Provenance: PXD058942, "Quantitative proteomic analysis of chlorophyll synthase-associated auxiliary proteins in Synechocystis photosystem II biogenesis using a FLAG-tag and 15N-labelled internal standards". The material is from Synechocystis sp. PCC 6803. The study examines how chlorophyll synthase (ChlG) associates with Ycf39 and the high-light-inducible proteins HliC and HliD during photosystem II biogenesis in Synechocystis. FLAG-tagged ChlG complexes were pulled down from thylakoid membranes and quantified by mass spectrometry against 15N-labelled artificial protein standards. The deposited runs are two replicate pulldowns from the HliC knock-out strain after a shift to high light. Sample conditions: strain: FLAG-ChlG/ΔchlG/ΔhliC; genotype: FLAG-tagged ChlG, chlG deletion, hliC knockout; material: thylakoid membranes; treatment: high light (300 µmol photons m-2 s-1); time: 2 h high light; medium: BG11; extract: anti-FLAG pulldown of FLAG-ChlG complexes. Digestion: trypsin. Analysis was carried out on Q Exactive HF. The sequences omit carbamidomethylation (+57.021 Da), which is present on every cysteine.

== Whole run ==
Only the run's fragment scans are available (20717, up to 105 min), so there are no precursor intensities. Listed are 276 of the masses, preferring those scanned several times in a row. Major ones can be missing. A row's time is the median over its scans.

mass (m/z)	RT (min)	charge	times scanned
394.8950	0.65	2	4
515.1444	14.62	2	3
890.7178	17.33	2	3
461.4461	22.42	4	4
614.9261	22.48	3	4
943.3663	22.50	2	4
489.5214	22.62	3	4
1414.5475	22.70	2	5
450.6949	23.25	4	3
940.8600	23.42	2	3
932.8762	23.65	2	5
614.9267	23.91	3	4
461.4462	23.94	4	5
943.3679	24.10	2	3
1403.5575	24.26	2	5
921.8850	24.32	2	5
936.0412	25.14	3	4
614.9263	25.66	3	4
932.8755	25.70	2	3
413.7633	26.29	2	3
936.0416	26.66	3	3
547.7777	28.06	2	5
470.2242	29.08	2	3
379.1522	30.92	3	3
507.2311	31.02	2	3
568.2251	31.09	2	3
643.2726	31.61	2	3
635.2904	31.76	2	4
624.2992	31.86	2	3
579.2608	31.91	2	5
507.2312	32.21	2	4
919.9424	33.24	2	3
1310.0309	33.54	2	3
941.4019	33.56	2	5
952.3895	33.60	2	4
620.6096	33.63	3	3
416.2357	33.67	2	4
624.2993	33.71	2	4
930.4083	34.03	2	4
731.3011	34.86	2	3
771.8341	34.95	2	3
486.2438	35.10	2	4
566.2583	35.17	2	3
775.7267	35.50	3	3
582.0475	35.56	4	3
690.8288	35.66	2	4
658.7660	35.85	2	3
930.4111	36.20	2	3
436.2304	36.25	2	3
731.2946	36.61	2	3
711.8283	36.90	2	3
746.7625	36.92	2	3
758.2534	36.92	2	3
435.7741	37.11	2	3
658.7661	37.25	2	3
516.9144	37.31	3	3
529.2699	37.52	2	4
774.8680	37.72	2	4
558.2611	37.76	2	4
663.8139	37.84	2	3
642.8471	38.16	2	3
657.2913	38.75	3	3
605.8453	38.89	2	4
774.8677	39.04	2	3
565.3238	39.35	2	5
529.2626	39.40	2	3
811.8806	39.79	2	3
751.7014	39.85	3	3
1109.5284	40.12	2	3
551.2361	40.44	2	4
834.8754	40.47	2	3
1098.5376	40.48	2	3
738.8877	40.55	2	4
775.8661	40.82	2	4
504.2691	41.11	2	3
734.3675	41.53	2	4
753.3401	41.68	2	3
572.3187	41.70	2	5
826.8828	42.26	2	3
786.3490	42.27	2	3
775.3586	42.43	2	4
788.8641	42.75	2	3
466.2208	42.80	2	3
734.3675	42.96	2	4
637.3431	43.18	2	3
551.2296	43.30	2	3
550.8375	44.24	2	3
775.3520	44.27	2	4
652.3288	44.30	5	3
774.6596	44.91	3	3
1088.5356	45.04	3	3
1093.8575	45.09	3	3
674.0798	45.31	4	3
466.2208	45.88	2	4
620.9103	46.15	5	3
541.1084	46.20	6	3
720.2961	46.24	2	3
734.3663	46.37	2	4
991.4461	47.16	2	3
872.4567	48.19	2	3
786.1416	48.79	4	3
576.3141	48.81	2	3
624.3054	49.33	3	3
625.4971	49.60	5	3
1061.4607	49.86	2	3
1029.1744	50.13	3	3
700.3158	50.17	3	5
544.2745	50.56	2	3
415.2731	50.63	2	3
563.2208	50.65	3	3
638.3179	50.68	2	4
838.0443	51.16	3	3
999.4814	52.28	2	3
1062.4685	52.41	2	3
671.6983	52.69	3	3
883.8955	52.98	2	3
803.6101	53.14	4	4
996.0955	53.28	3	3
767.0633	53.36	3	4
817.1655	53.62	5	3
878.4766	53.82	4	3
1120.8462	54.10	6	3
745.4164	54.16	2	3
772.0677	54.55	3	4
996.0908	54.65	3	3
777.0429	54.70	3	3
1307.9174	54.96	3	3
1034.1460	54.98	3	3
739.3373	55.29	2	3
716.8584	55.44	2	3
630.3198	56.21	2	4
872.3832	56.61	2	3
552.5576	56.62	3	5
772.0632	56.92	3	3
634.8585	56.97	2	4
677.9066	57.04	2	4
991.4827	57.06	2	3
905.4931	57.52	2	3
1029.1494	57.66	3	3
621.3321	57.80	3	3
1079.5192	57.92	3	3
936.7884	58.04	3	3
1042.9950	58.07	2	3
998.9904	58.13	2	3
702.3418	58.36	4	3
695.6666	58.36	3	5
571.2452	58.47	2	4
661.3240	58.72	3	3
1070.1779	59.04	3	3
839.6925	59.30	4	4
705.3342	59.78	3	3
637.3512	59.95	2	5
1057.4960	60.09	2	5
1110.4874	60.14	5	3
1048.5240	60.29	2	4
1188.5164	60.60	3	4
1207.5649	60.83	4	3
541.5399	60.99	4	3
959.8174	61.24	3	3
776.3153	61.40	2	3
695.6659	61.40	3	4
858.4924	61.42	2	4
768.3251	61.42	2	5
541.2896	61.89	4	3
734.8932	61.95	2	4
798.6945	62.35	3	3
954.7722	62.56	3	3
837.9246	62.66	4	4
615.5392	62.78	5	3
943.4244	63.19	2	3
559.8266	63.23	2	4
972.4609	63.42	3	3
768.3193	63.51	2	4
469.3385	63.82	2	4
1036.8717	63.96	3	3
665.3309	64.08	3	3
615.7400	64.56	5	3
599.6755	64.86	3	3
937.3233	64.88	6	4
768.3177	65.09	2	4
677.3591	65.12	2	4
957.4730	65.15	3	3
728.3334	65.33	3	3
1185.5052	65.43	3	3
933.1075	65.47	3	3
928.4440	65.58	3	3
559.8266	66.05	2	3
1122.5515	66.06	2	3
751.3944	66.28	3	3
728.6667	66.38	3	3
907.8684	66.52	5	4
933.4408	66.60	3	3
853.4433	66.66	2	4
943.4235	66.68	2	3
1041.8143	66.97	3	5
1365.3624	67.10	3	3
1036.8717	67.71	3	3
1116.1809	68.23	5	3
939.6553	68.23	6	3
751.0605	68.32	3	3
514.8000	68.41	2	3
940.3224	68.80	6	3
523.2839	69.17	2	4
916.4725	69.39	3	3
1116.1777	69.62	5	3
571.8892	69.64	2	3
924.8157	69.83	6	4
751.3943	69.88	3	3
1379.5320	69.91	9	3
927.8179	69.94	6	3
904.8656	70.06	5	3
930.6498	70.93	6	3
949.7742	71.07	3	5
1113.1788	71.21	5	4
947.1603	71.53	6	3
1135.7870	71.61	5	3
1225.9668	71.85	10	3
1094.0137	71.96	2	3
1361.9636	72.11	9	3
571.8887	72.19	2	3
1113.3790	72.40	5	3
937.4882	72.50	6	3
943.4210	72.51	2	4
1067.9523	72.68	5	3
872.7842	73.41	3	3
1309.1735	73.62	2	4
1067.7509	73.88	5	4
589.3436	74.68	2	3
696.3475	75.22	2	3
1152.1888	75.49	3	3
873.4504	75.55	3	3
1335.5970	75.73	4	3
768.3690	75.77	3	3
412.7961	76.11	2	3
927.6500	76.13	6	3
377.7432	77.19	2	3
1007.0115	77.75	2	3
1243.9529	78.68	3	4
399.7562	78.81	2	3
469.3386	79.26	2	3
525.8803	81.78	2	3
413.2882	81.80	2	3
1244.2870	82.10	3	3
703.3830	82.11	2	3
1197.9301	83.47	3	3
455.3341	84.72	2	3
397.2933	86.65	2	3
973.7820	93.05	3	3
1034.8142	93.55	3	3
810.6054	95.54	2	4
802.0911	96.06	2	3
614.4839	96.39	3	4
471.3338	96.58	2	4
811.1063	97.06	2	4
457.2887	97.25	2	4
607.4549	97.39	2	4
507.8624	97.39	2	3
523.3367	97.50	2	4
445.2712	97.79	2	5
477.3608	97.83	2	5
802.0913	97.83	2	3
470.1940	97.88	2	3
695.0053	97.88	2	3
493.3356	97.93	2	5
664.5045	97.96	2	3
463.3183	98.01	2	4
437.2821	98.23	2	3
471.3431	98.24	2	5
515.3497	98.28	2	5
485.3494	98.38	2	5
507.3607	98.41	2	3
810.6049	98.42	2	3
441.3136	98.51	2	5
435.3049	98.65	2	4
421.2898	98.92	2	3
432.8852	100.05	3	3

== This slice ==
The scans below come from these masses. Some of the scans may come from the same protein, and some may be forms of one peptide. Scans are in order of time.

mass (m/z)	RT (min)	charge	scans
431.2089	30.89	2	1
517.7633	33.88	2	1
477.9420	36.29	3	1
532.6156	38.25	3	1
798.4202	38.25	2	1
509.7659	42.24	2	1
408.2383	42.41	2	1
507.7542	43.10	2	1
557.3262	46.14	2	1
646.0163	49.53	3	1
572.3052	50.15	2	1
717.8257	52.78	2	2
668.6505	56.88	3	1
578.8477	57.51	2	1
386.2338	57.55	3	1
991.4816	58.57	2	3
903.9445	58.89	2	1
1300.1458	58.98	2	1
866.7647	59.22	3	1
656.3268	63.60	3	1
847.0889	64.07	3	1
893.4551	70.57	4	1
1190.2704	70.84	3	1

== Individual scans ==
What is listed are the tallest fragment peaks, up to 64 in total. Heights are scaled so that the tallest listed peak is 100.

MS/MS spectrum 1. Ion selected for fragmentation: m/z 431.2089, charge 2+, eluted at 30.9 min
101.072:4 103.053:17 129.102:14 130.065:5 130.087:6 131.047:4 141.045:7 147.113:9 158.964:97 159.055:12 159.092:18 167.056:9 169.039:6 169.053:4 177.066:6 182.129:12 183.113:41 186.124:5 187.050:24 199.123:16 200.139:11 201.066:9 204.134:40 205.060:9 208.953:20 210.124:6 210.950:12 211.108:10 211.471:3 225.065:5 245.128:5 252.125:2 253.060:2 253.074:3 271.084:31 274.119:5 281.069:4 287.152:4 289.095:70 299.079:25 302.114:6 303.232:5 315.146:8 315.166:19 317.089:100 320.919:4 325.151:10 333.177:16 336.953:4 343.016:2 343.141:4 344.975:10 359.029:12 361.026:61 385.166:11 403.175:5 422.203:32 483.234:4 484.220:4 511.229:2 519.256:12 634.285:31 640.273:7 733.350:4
Shortlist:
- QVDWEGK, probability 99%
Peak labels: 147.113 [y1 +K], 204.134 [y2 +G], 333.177 [y3 +E], 519.256 [y4 +W], 634.285 [y5 +D], 733.350 [y6 +V], 129.102 [y1-H2O], 130.087 [y1-NH3], 186.124 [y2-H2O], 210.124 [b2-H2O], 211.108 [b2-NH3], 325.151 [b3-H2O], 511.229 [b4-H2O], 640.273 [b5-H2O], 101.072 [a1], 200.139 [a2], 315.166 [a3], 422.203 [p-H2O^2], 159.092 [immonium W]

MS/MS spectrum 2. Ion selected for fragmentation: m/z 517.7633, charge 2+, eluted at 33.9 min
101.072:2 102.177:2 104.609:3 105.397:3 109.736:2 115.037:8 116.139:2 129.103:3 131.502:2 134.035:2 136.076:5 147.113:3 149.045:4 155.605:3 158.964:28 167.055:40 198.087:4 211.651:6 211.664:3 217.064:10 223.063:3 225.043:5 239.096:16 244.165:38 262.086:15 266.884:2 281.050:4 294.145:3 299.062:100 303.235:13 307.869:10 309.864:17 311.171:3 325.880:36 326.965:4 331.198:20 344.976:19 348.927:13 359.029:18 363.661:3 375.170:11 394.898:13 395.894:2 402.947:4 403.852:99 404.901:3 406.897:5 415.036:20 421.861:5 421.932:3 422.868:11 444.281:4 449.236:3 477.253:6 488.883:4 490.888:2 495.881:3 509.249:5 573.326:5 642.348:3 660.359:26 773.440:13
Shortlist:
- M[+15.9949]NLSELSPK, probability 99%
Peak labels: 147.113 [y1 +K], 244.165 [y2 +P], 331.198 [y3 +S], 444.281 [y4 +L], 573.326 [y5 +E], 660.359 [y6 +S], 773.440 [y7 +L], 262.086 [b2 +M[+15.9949]N], 375.170 [b3 +L], 129.103 [y1-H2O], 642.348 [y6-H2O], 198.087 [b2-CH4SO], 311.171 [b3-CH4SO], 509.249 [p-NH3^2]

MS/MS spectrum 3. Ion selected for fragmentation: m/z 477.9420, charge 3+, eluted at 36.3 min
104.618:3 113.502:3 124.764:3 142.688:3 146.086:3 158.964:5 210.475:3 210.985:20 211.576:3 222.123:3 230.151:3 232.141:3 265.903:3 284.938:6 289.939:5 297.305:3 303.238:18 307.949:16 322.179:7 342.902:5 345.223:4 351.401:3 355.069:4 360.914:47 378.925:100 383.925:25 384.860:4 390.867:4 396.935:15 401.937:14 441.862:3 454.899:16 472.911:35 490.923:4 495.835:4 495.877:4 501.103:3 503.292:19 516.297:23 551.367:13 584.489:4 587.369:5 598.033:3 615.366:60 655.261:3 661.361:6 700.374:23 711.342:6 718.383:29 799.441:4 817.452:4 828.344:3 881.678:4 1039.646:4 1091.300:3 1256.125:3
Shortlist:
- M[+15.9949]RVLVVGGTGTLGR, probability 99%
Peak labels: 232.141 [y2 +GR], 345.223 [y3 +L], 503.292 [y5 +GT], 661.361 [y7 +GT], 718.383 [y8 +G], 817.452 [y9 +V], 516.297 [b4], 615.366 [b5 +V], 322.179 [y7-H2O^2], 700.374 [y8-H2O], 799.441 [y9-H2O], 551.367 [b5-CH4SO], 587.369 [a5]

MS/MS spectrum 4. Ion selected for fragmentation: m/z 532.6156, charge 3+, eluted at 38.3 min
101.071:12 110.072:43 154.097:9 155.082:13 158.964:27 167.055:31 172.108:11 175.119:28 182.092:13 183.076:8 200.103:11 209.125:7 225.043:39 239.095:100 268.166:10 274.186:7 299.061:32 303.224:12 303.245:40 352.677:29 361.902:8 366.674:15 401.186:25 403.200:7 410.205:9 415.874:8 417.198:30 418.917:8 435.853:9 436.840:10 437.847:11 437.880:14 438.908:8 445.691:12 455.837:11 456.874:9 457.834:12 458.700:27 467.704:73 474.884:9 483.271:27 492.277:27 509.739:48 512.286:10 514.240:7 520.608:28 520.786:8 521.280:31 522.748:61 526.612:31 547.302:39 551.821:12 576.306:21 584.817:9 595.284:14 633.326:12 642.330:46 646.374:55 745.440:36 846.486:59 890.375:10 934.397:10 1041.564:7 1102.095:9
Shortlist:
- QAIDQGHTVVCLVR, probability 99%
Peak labels: 175.119 [y1 +R], 274.186 [y2 +V], 547.302 [y4 +CL], 646.374 [y5 +V], 745.440 [y6 +V], 846.486 [y7 +T], 492.277 [y8^2 +H], 520.786 [y9^2 +G], 584.817 [y10^2 +Q], 642.330 [y11^2 +D], 200.103 [b2 +QA], 483.271 [y8-H2O^2], 576.306 [y10-NH3^2], 633.326 [y11-H2O^2], 182.092 [b2-H2O], 183.076 [b2-NH3], 410.205 [b4-H2O], 595.284 [b6-H2O], 366.674 [b7-H2O^2], 417.198 [b8-H2O^2], 101.071 [a1], 172.108 [a2], 526.612 [p-H2O^3], 110.072 [immonium H]

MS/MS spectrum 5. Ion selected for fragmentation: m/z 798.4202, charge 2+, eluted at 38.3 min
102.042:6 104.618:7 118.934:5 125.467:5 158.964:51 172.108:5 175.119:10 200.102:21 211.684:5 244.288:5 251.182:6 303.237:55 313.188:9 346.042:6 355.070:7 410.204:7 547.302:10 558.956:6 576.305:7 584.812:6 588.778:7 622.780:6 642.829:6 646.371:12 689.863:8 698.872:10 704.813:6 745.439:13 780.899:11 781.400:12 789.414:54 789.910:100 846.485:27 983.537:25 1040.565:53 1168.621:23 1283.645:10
The same neutral mass as scan 4, at another charge and at about the same time. Shared peaks include that scan's b2, y1, y4, y5, y6, y7 and y10^2.
Shortlist:
- QAIDQGHTVVCLVR, probability 99%
Peak labels: 175.119 [y1 +R], 547.302 [y4 +CLV], 646.371 [y5 +V], 745.439 [y6 +V], 846.485 [y7 +T], 983.537 [y8 +H], 1040.565 [y9 +G], 1168.621 [y10 +Q], 584.812 [y10^2], 1283.645 [y11 +D], 698.872 [y12^2 +I], 200.102 [b2 +QA], 313.188 [b3 +I], 576.305 [y10-NH3^2], 689.863 [y12-H2O^2], 410.204 [b4-H2O], 172.108 [a2], 789.414 [p-H2O^2], 789.910 [p-NH3^2]

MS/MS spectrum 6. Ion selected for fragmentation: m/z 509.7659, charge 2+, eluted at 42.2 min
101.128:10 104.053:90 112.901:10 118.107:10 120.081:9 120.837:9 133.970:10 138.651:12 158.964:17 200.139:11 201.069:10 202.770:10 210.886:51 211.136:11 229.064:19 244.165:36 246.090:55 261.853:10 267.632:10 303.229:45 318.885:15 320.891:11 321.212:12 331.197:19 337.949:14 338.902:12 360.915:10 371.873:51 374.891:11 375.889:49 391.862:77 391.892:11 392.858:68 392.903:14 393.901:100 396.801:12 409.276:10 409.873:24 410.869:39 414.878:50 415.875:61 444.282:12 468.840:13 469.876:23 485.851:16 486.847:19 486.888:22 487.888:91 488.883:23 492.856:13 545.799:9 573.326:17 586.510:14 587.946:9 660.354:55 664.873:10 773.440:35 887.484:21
Against scan 2, the neutral mass is about 15.99 Da lighter. Shared peaks include scan 2's y2, y3, y4, y5, y6 and y7. Moved by the same mass: scan 2's b2 to 246.090.
Shortlist:
- MNLSELSPK, probability 99%
Peak labels: 244.165 [y2 +PK], 331.197 [y3 +S], 444.282 [y4 +L], 573.326 [y5 +E], 660.354 [y6 +S], 773.440 [y7 +L], 887.484 [y8 +N], 246.090 [b2 +MN], 229.064 [b2-NH3], 104.053 [immonium M]

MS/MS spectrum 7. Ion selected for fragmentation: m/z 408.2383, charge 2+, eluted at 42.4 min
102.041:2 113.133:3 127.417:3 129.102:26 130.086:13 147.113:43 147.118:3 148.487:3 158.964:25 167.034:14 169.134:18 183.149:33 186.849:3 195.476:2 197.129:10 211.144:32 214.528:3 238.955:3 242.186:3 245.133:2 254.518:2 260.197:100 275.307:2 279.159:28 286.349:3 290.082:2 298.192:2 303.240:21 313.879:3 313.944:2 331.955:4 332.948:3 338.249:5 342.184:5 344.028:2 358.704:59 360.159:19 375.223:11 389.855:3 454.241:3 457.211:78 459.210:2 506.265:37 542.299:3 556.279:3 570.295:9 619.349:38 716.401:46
Shortlist:
- VPLMDIK, probability 99%
Peak labels: 147.113 [y1 +K], 260.197 [y2 +I], 375.223 [y3 +D], 506.265 [y4 +M], 619.349 [y5 +L], 716.401 [y6 +P], 358.704 [y6^2], 197.129 [b2 +VP], 556.279 [b5 +LMD], 129.102 [y1-H2O], 130.086 [y1-NH3], 242.186 [y2-H2O], 169.134 [a2], 183.149 [internal-PL-CO], 211.144 [internal-PL], 245.133 [internal-LM], 342.184 [internal-PLM], 360.159 [internal-LMD], 457.211 [internal-PLMD], 570.295 [internal-PLMDI]

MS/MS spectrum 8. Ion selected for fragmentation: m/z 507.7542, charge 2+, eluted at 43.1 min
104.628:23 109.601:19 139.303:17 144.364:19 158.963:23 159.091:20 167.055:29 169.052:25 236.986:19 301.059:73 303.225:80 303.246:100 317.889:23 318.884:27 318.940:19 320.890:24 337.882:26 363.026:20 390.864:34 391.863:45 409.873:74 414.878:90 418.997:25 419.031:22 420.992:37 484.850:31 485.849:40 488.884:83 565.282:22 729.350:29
Shortlist: no reliable match

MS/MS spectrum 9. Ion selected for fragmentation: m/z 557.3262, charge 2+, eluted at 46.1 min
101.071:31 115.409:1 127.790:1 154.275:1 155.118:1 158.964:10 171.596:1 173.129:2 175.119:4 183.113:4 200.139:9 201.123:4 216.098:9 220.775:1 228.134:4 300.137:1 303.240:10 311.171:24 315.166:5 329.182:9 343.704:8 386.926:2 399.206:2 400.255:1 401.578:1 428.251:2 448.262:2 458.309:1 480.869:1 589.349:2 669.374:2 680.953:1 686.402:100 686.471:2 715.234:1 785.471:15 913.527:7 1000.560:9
Shortlist:
- ISQVPMAVLR, probability 99%
Peak labels: 175.119 [y1 +R], 458.309 [y4 +AVL], 589.349 [y5 +M], 686.402 [y6 +P], 343.704 [y6^2], 785.471 [y7 +V], 913.527 [y8 +Q], 1000.560 [y9 +S], 201.123 [b2 +IS], 329.182 [b3 +Q], 428.251 [b4 +V], 669.374 [y6-NH3], 183.113 [b2-H2O], 311.171 [b3-H2O], 173.129 [a2], 400.255 [a4], 200.139 [internal-QV-CO], 216.098 [internal-SQ], 228.134 [internal-QV], 300.137 [internal-PMA], 315.166 [internal-SQV], 399.206 [internal-VPMA], 101.071 [immonium Q]

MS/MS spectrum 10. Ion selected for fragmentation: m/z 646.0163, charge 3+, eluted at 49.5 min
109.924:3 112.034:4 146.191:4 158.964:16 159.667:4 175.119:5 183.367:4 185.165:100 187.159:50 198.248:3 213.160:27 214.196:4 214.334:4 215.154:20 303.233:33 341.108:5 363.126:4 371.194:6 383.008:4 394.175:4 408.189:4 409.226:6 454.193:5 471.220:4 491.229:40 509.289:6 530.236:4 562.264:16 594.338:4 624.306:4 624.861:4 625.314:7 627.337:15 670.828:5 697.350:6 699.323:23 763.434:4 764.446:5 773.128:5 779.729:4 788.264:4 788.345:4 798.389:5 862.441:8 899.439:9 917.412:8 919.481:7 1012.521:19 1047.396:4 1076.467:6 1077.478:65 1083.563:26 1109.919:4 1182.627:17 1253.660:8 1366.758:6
Shortlist:
- VLGNGELAVALTVHAPCSK, probability 99%
Peak labels: 394.175 [y3 +CSK], 491.229 [y4 +P], 562.264 [y5 +A], 699.323 [y6 +H], 798.389 [y7 +V], 899.439 [y8 +T], 1012.521 [y9 +L], 1083.563 [y10 +A], 1182.627 [y11 +V], 1253.660 [y12 +A], 627.337 [y12^2], 1366.758 [y13 +L], 862.441 [y17^2], 213.160 [b2 +VL], 185.165 [a2], 371.194 [internal-GELA]

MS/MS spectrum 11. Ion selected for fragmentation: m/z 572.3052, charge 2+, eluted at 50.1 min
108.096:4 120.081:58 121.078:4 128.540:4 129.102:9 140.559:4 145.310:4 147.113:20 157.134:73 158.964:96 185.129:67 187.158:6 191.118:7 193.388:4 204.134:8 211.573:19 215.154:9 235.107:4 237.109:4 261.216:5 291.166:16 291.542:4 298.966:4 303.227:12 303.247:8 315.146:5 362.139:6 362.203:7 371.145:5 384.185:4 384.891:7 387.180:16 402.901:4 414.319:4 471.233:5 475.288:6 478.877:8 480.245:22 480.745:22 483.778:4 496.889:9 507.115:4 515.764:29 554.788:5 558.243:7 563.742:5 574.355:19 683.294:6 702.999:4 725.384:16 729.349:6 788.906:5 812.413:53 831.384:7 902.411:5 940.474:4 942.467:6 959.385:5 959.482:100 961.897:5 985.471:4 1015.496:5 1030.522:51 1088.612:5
Shortlist:
- LAFSEVLASGK and a sodium ion in place of a proton (+21.982 Da), position not fixed by the fragments, probability 90%
Peak labels: 147.113 [y1 +K], 204.134 [y2 +G], 291.166 [y3 +S], 362.203 [y4 +A], 475.288 [y5 +L], 574.355 [y6 +V], 725.384 [y7 +E[+21.9819]], 812.413 [y8 +S], 959.482 [y9 +F], 480.245 [y9^2], 1030.522 [y10 +A], 515.764 [y10^2], 185.129 [b2 +LA], 940.474 [b9], 129.102 [y1-H2O], 157.134 [a2], 235.107 [internal-FS], 120.081 [immonium F], 480.745 [y9^2 13C]

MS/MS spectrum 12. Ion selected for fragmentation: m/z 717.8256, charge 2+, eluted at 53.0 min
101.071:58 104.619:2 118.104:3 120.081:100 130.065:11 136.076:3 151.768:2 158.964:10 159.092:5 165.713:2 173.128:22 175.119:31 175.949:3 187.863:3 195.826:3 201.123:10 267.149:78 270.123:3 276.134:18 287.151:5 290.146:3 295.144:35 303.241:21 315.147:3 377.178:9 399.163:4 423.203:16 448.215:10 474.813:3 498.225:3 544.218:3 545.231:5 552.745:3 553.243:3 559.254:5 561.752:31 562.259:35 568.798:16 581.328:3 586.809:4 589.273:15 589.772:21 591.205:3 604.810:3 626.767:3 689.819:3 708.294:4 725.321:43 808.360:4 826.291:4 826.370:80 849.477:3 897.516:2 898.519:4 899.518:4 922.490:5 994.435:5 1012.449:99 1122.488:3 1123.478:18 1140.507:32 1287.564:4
Shortlist:
- FFQWTYNASDR, probability 99%
Peak labels: 175.119 [y1 +R], 290.146 [y2 +D], 377.178 [y3 +S], 448.215 [y4 +A], 562.259 [y5 +N], 725.321 [y6 +Y], 826.370 [y7 +T], 1012.449 [y8 +W], 1140.507 [y9 +Q], 1287.564 [y10 +F], 295.144 [b2 +FF], 423.203 [b3 +Q], 545.231 [y5-NH3], 708.294 [y6-NH3], 808.360 [y7-H2O], 994.435 [y8-H2O], 1122.488 [y9-H2O], 1123.478 [y9-NH3], 561.752 [y9-H2O^2], 267.149 [a2], 276.134 [internal-FQ], 287.151 [internal-QW-CO], 315.147 [internal-QW], 101.071 [immonium Q], 120.081 [immonium F], 136.076 [immonium Y], 159.092 [immonium W]

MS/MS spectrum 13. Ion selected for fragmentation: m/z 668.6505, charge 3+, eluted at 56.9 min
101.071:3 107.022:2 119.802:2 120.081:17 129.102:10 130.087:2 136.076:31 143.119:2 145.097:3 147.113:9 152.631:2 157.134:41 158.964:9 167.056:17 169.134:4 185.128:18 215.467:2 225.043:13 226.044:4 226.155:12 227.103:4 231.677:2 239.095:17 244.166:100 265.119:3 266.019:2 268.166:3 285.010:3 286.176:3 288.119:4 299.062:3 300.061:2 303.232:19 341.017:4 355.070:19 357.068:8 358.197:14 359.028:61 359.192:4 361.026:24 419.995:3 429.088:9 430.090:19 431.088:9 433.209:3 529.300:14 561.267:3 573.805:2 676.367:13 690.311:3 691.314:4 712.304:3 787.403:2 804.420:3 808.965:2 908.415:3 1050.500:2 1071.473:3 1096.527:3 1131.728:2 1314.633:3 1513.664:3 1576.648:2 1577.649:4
Shortlist: no peptide assigned

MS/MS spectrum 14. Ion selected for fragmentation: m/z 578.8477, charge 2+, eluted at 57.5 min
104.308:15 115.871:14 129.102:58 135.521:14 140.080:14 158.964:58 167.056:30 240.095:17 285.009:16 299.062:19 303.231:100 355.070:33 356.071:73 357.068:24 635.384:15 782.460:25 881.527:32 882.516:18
Shortlist:
- KFVFFSILR, probability 90%
Peak labels: 635.384 [y5], 782.460 [y6 +F], 881.527 [y7 +V]

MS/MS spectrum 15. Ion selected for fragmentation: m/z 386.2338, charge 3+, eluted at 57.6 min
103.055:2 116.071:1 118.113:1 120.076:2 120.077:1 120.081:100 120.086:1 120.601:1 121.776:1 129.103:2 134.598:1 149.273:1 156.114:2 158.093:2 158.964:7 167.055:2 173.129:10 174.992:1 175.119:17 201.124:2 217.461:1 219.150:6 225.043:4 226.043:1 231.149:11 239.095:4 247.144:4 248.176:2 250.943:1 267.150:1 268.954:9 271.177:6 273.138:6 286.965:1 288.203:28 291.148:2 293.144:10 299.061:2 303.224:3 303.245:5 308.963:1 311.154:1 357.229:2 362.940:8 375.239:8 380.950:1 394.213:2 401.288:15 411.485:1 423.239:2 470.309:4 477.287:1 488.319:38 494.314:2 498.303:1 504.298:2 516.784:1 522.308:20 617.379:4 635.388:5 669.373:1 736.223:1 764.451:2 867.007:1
Shortlist:
- KFVFFSILR, probability 99%
Peak labels: 175.119 [y1 +R], 288.203 [y2 +L], 401.288 [y3 +I], 488.319 [y4 +S], 635.388 [y5 +F], 375.239 [b3 +KFV], 522.308 [b4 +F], 669.373 [b5 +F], 158.093 [y1-NH3], 271.177 [y2-NH3], 470.309 [y4-H2O], 617.379 [y5-H2O], 764.451 [y6-H2O], 357.229 [b3-H2O], 504.298 [b4-H2O], 248.176 [a2], 494.314 [a4], 173.129 [internal-SI-CO], 201.124 [internal-SI], 219.150 [internal-FV-CO], 247.144 [internal-FV], 394.213 [internal-FVF], 120.081 [immonium F]

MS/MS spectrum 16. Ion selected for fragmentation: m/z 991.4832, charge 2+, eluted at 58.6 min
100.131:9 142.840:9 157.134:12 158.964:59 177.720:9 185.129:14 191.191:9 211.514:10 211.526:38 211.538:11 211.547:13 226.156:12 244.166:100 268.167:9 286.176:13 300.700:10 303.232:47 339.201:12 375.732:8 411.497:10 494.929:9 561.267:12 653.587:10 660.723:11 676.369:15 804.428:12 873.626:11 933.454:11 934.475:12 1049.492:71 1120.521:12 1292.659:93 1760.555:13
Shortlist:
- ALTADM[+15.9949]APVYEQFGLDPK, probability 90%
Peak labels: 244.166 [y2 +PK], 676.369 [y6], 804.428 [y7 +Q], 933.454 [y8 +E], 1292.659 [y11 +PVY], 185.129 [b2 +AL], 286.176 [b3 +T], 1049.492 [b10], 226.156 [y2-H2O], 268.167 [b3-H2O], 339.201 [b4-H2O], 157.134 [a2]

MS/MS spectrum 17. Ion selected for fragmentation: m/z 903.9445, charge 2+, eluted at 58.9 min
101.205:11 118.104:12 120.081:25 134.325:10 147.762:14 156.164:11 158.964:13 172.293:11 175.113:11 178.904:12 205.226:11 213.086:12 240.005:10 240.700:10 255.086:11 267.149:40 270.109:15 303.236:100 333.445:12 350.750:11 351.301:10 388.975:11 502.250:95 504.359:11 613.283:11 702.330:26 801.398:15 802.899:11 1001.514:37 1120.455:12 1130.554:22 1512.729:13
Shortlist:
- FFGPDLEVTVAEPEEK, probability 90%
Peak labels: 502.250 [y4], 702.330 [y6 +AE], 801.398 [y7 +V], 1001.514 [y9 +VT], 1130.554 [y10 +E], 1512.729 [y14], 613.283 [y5-H2O], 267.149 [a2], 213.086 [internal-PD], 270.109 [internal-GPD], 120.081 [immonium F]

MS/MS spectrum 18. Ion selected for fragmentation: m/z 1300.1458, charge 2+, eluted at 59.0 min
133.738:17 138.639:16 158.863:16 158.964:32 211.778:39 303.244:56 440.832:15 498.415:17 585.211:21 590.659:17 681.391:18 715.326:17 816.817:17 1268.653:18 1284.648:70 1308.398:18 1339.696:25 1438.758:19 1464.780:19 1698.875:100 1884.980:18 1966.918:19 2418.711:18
Shortlist:
- DGDNVTIGQPYVAGATVEGEILSHR isolated at M+1, probability 60%
Peak labels: 1268.653 [y12], 1339.696 [y13 +A], 1438.758 [y14 +V], 1698.875 [y16 +PY], 715.326 [b7], 585.211 [b6-NH3]

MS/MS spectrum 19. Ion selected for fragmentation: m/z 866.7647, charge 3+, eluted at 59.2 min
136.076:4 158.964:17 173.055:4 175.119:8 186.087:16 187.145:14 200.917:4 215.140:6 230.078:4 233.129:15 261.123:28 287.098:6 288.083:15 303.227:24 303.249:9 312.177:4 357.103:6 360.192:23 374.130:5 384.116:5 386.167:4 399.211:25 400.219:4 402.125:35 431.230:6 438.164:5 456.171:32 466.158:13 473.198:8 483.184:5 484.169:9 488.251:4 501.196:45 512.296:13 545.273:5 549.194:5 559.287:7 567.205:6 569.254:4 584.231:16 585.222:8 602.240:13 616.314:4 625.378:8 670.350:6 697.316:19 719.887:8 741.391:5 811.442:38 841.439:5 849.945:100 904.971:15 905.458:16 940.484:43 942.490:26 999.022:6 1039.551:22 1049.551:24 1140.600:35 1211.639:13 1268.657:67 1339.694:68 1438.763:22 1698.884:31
Shortlist:
- DGDNVTIGQPYVAGATVEGEILSHR, probability 99%
Peak labels: 175.119 [y1 +R], 312.177 [y2 +H], 399.211 [y3 +S], 512.296 [y4 +L], 625.378 [y5 +I], 811.442 [y7 +GE], 940.484 [y8 +E], 1039.551 [y9 +V], 1140.600 [y10 +T], 1211.639 [y11 +A], 1268.657 [y12 +G], 1339.694 [y13 +A], 670.350 [y13^2], 1438.763 [y14 +V], 719.887 [y14^2], 1698.884 [y16 +PY], 849.945 [y16^2], 942.490 [y18^2 +GQ], 999.022 [y19^2 +I], 1049.551 [y20^2 +T], 173.055 [b2 +DG], 288.083 [b3 +D], 402.125 [b4 +N], 501.196 [b5 +V], 602.240 [b6 +T], 841.439 [y16-NH3^2], 904.971 [y17-H2O^2], 905.458 [y17-NH3^2], 384.116 [b4-H2O], 483.184 [b5-H2O], 484.169 [b5-NH3], 584.231 [b6-H2O], 585.222 [b6-NH3], 697.316 [b7-H2O], 374.130 [a4], 473.198 [a5], 186.087 [internal-GQ], 187.145 [internal-TI-CO], 215.140 [internal-TI], 230.078 [internal-DN], 233.129 [internal-PY-CO], 261.123 [internal-PY], 287.098 [internal-GDN], 360.192 [internal-PYV], 386.167 [internal-GDNV], 400.219 [internal-TIGQ], 431.230 [internal-PYVA], 488.251 [internal-QPYV], 559.287 [internal-PYVAGA], 136.076 [immonium Y]

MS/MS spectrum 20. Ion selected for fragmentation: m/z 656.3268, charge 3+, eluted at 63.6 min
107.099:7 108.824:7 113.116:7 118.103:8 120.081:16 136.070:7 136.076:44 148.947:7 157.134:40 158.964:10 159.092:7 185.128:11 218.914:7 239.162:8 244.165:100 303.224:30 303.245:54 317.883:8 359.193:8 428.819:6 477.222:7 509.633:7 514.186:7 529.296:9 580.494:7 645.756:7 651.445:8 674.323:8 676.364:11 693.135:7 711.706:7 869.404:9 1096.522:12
Shortlist:
- ALTADMAPVYEQFGLDPK isolated at M+1, probability 90%
Peak labels: 244.165 [y2 +PK], 359.193 [y3 +D], 529.296 [y5 +GL], 676.364 [y6 +F], 1096.522 [y9 +YEQ], 185.128 [b2 +AL], 674.323 [b7], 157.134 [a2], 120.081 [immonium F], 136.076 [immonium Y]

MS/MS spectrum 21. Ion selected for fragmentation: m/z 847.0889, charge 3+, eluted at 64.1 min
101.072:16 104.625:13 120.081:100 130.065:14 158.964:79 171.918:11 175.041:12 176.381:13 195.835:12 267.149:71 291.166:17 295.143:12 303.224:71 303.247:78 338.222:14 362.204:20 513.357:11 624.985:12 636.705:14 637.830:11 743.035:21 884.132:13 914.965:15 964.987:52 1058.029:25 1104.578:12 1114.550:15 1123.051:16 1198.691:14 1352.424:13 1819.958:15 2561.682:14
Shortlist:
- FFQWTYNASDRLAFSEVLASGK isolated at M+2, probability 60%
Peak labels: 291.166 [y3 +SGK], 362.204 [y4 +A], 964.987 [y18^2], 1058.029 [y19^2 +W], 295.143 [b2 +FF], 267.149 [a2], 101.072 [immonium Q], 120.081 [immonium F]

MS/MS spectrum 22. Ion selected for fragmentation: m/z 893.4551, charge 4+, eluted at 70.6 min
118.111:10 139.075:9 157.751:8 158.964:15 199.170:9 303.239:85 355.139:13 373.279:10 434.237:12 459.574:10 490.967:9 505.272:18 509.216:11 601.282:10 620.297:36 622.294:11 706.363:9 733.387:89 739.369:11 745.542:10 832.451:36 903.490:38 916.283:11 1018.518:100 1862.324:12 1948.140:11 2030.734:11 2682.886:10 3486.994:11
Shortlist:
- EWGATIVGGNICKPETLSPALENIDAVIDASTAR isolated at M+2, probability 60%
Peak labels: 434.237 [y4], 505.272 [y5 +A], 620.297 [y6 +D], 733.387 [y7 +I], 832.451 [y8 +V], 903.490 [y9 +A], 1018.518 [y10 +D], 355.139 [b3-H2O], 739.369 [b7-H2O]

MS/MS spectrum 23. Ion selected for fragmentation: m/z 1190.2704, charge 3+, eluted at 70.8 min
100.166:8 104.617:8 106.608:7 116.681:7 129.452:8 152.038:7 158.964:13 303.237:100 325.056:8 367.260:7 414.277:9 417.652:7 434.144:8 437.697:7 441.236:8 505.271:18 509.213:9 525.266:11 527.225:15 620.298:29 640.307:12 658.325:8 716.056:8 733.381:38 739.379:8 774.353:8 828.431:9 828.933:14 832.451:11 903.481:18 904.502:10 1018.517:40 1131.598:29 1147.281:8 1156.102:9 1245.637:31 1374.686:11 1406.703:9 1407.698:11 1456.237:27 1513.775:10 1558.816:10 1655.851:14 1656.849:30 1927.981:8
Shortlist:
- EWGATIVGGNICKPETLSPALENIDAVIDASTAR, probability 90%
Peak labels: 505.271 [y5], 620.298 [y6 +D], 733.381 [y7 +I], 832.451 [y8 +V], 903.481 [y9 +A], 1018.517 [y10 +D], 1131.598 [y11 +I], 1245.637 [y12 +N], 1374.686 [y13 +E], 1558.816 [y15 +AL], 1655.851 [y16 +P], 828.431 [y16^2], 1156.102 [y22^2], 1406.703 [y27^2], 1456.237 [y28^2 +V], 658.325 [b6], 527.225 [b5-H2O], 640.307 [b6-H2O], 739.379 [b7-H2O], 441.236 [internal-PETL], 525.266 [internal-PALEN], 828.933 [y16^2 13C]

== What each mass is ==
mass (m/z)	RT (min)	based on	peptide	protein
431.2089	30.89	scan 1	QVDWEGK	ycf39
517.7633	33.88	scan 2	M[+15.9949]NLSELSPK	rplO
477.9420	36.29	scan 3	M[+15.9949]RVLVVGGTGTLGR	ycf39
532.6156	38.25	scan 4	QAIDQGHTVVCLVR	ycf39
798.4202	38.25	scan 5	QAIDQGHTVVCLVR	ycf39
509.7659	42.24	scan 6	MNLSELSPK	rplO
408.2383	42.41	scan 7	VPLMDIK	ycf39
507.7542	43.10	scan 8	unlabelled	-
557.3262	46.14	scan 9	ISQVPMAVLR	ycf39
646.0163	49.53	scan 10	VLGNGELAVALTVHAPCSK	rplO
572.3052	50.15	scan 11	LAFSEVLASGK and a sodium ion in place of a proton (+21.982 Da), position not fixed by the fragments	ycf39
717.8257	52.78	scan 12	FFQWTYNASDR	ycf39
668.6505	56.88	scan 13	unlabelled	-
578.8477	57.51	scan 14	KFVFFSILR	ycf39
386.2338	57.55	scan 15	KFVFFSILR	ycf39
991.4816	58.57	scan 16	ALTADM[+15.9949]APVYEQFGLDPK	ycf39
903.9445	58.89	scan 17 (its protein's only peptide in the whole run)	FFGPDLEVTVAEPEEK	slr0575 (rests on one peptide)
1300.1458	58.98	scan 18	DGDNVTIGQPYVAGATVEGEILSHR isolated at M+1 (uncertain)	rplU, if the peptide is right
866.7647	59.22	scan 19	DGDNVTIGQPYVAGATVEGEILSHR	rplU
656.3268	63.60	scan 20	ALTADMAPVYEQFGLDPK isolated at M+1	ycf39
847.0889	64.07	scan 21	FFQWTYNASDRLAFSEVLASGK isolated at M+2 (uncertain)	ycf39, if the peptide is right
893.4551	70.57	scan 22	EWGATIVGGNICKPETLSPALENIDAVIDASTAR isolated at M+2 (uncertain)	ycf39, if the peptide is right
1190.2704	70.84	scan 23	EWGATIVGGNICKPETLSPALENIDAVIDASTAR	ycf39

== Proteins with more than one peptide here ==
- Scans 1, 3, 4, 5, 7, 9, 11, 12, 14, 15, 16, 20 and 23: 10 peptides of Photosystem II assembly factor Ycf39 (ycf39, P74429). These scans cover residues 1-14, 19-32, 42-75, 84-90, 104-112, 119-125, 227-236 and 244-283 of its 326 residues. Scans 21 and 22 may belong here too.
- Scans 2, 6 and 10: 2 peptides of Large ribosomal subunit protein uL15 (rplO, P73303). These scans cover residues 1-9 and 112-130 of its 147 residues.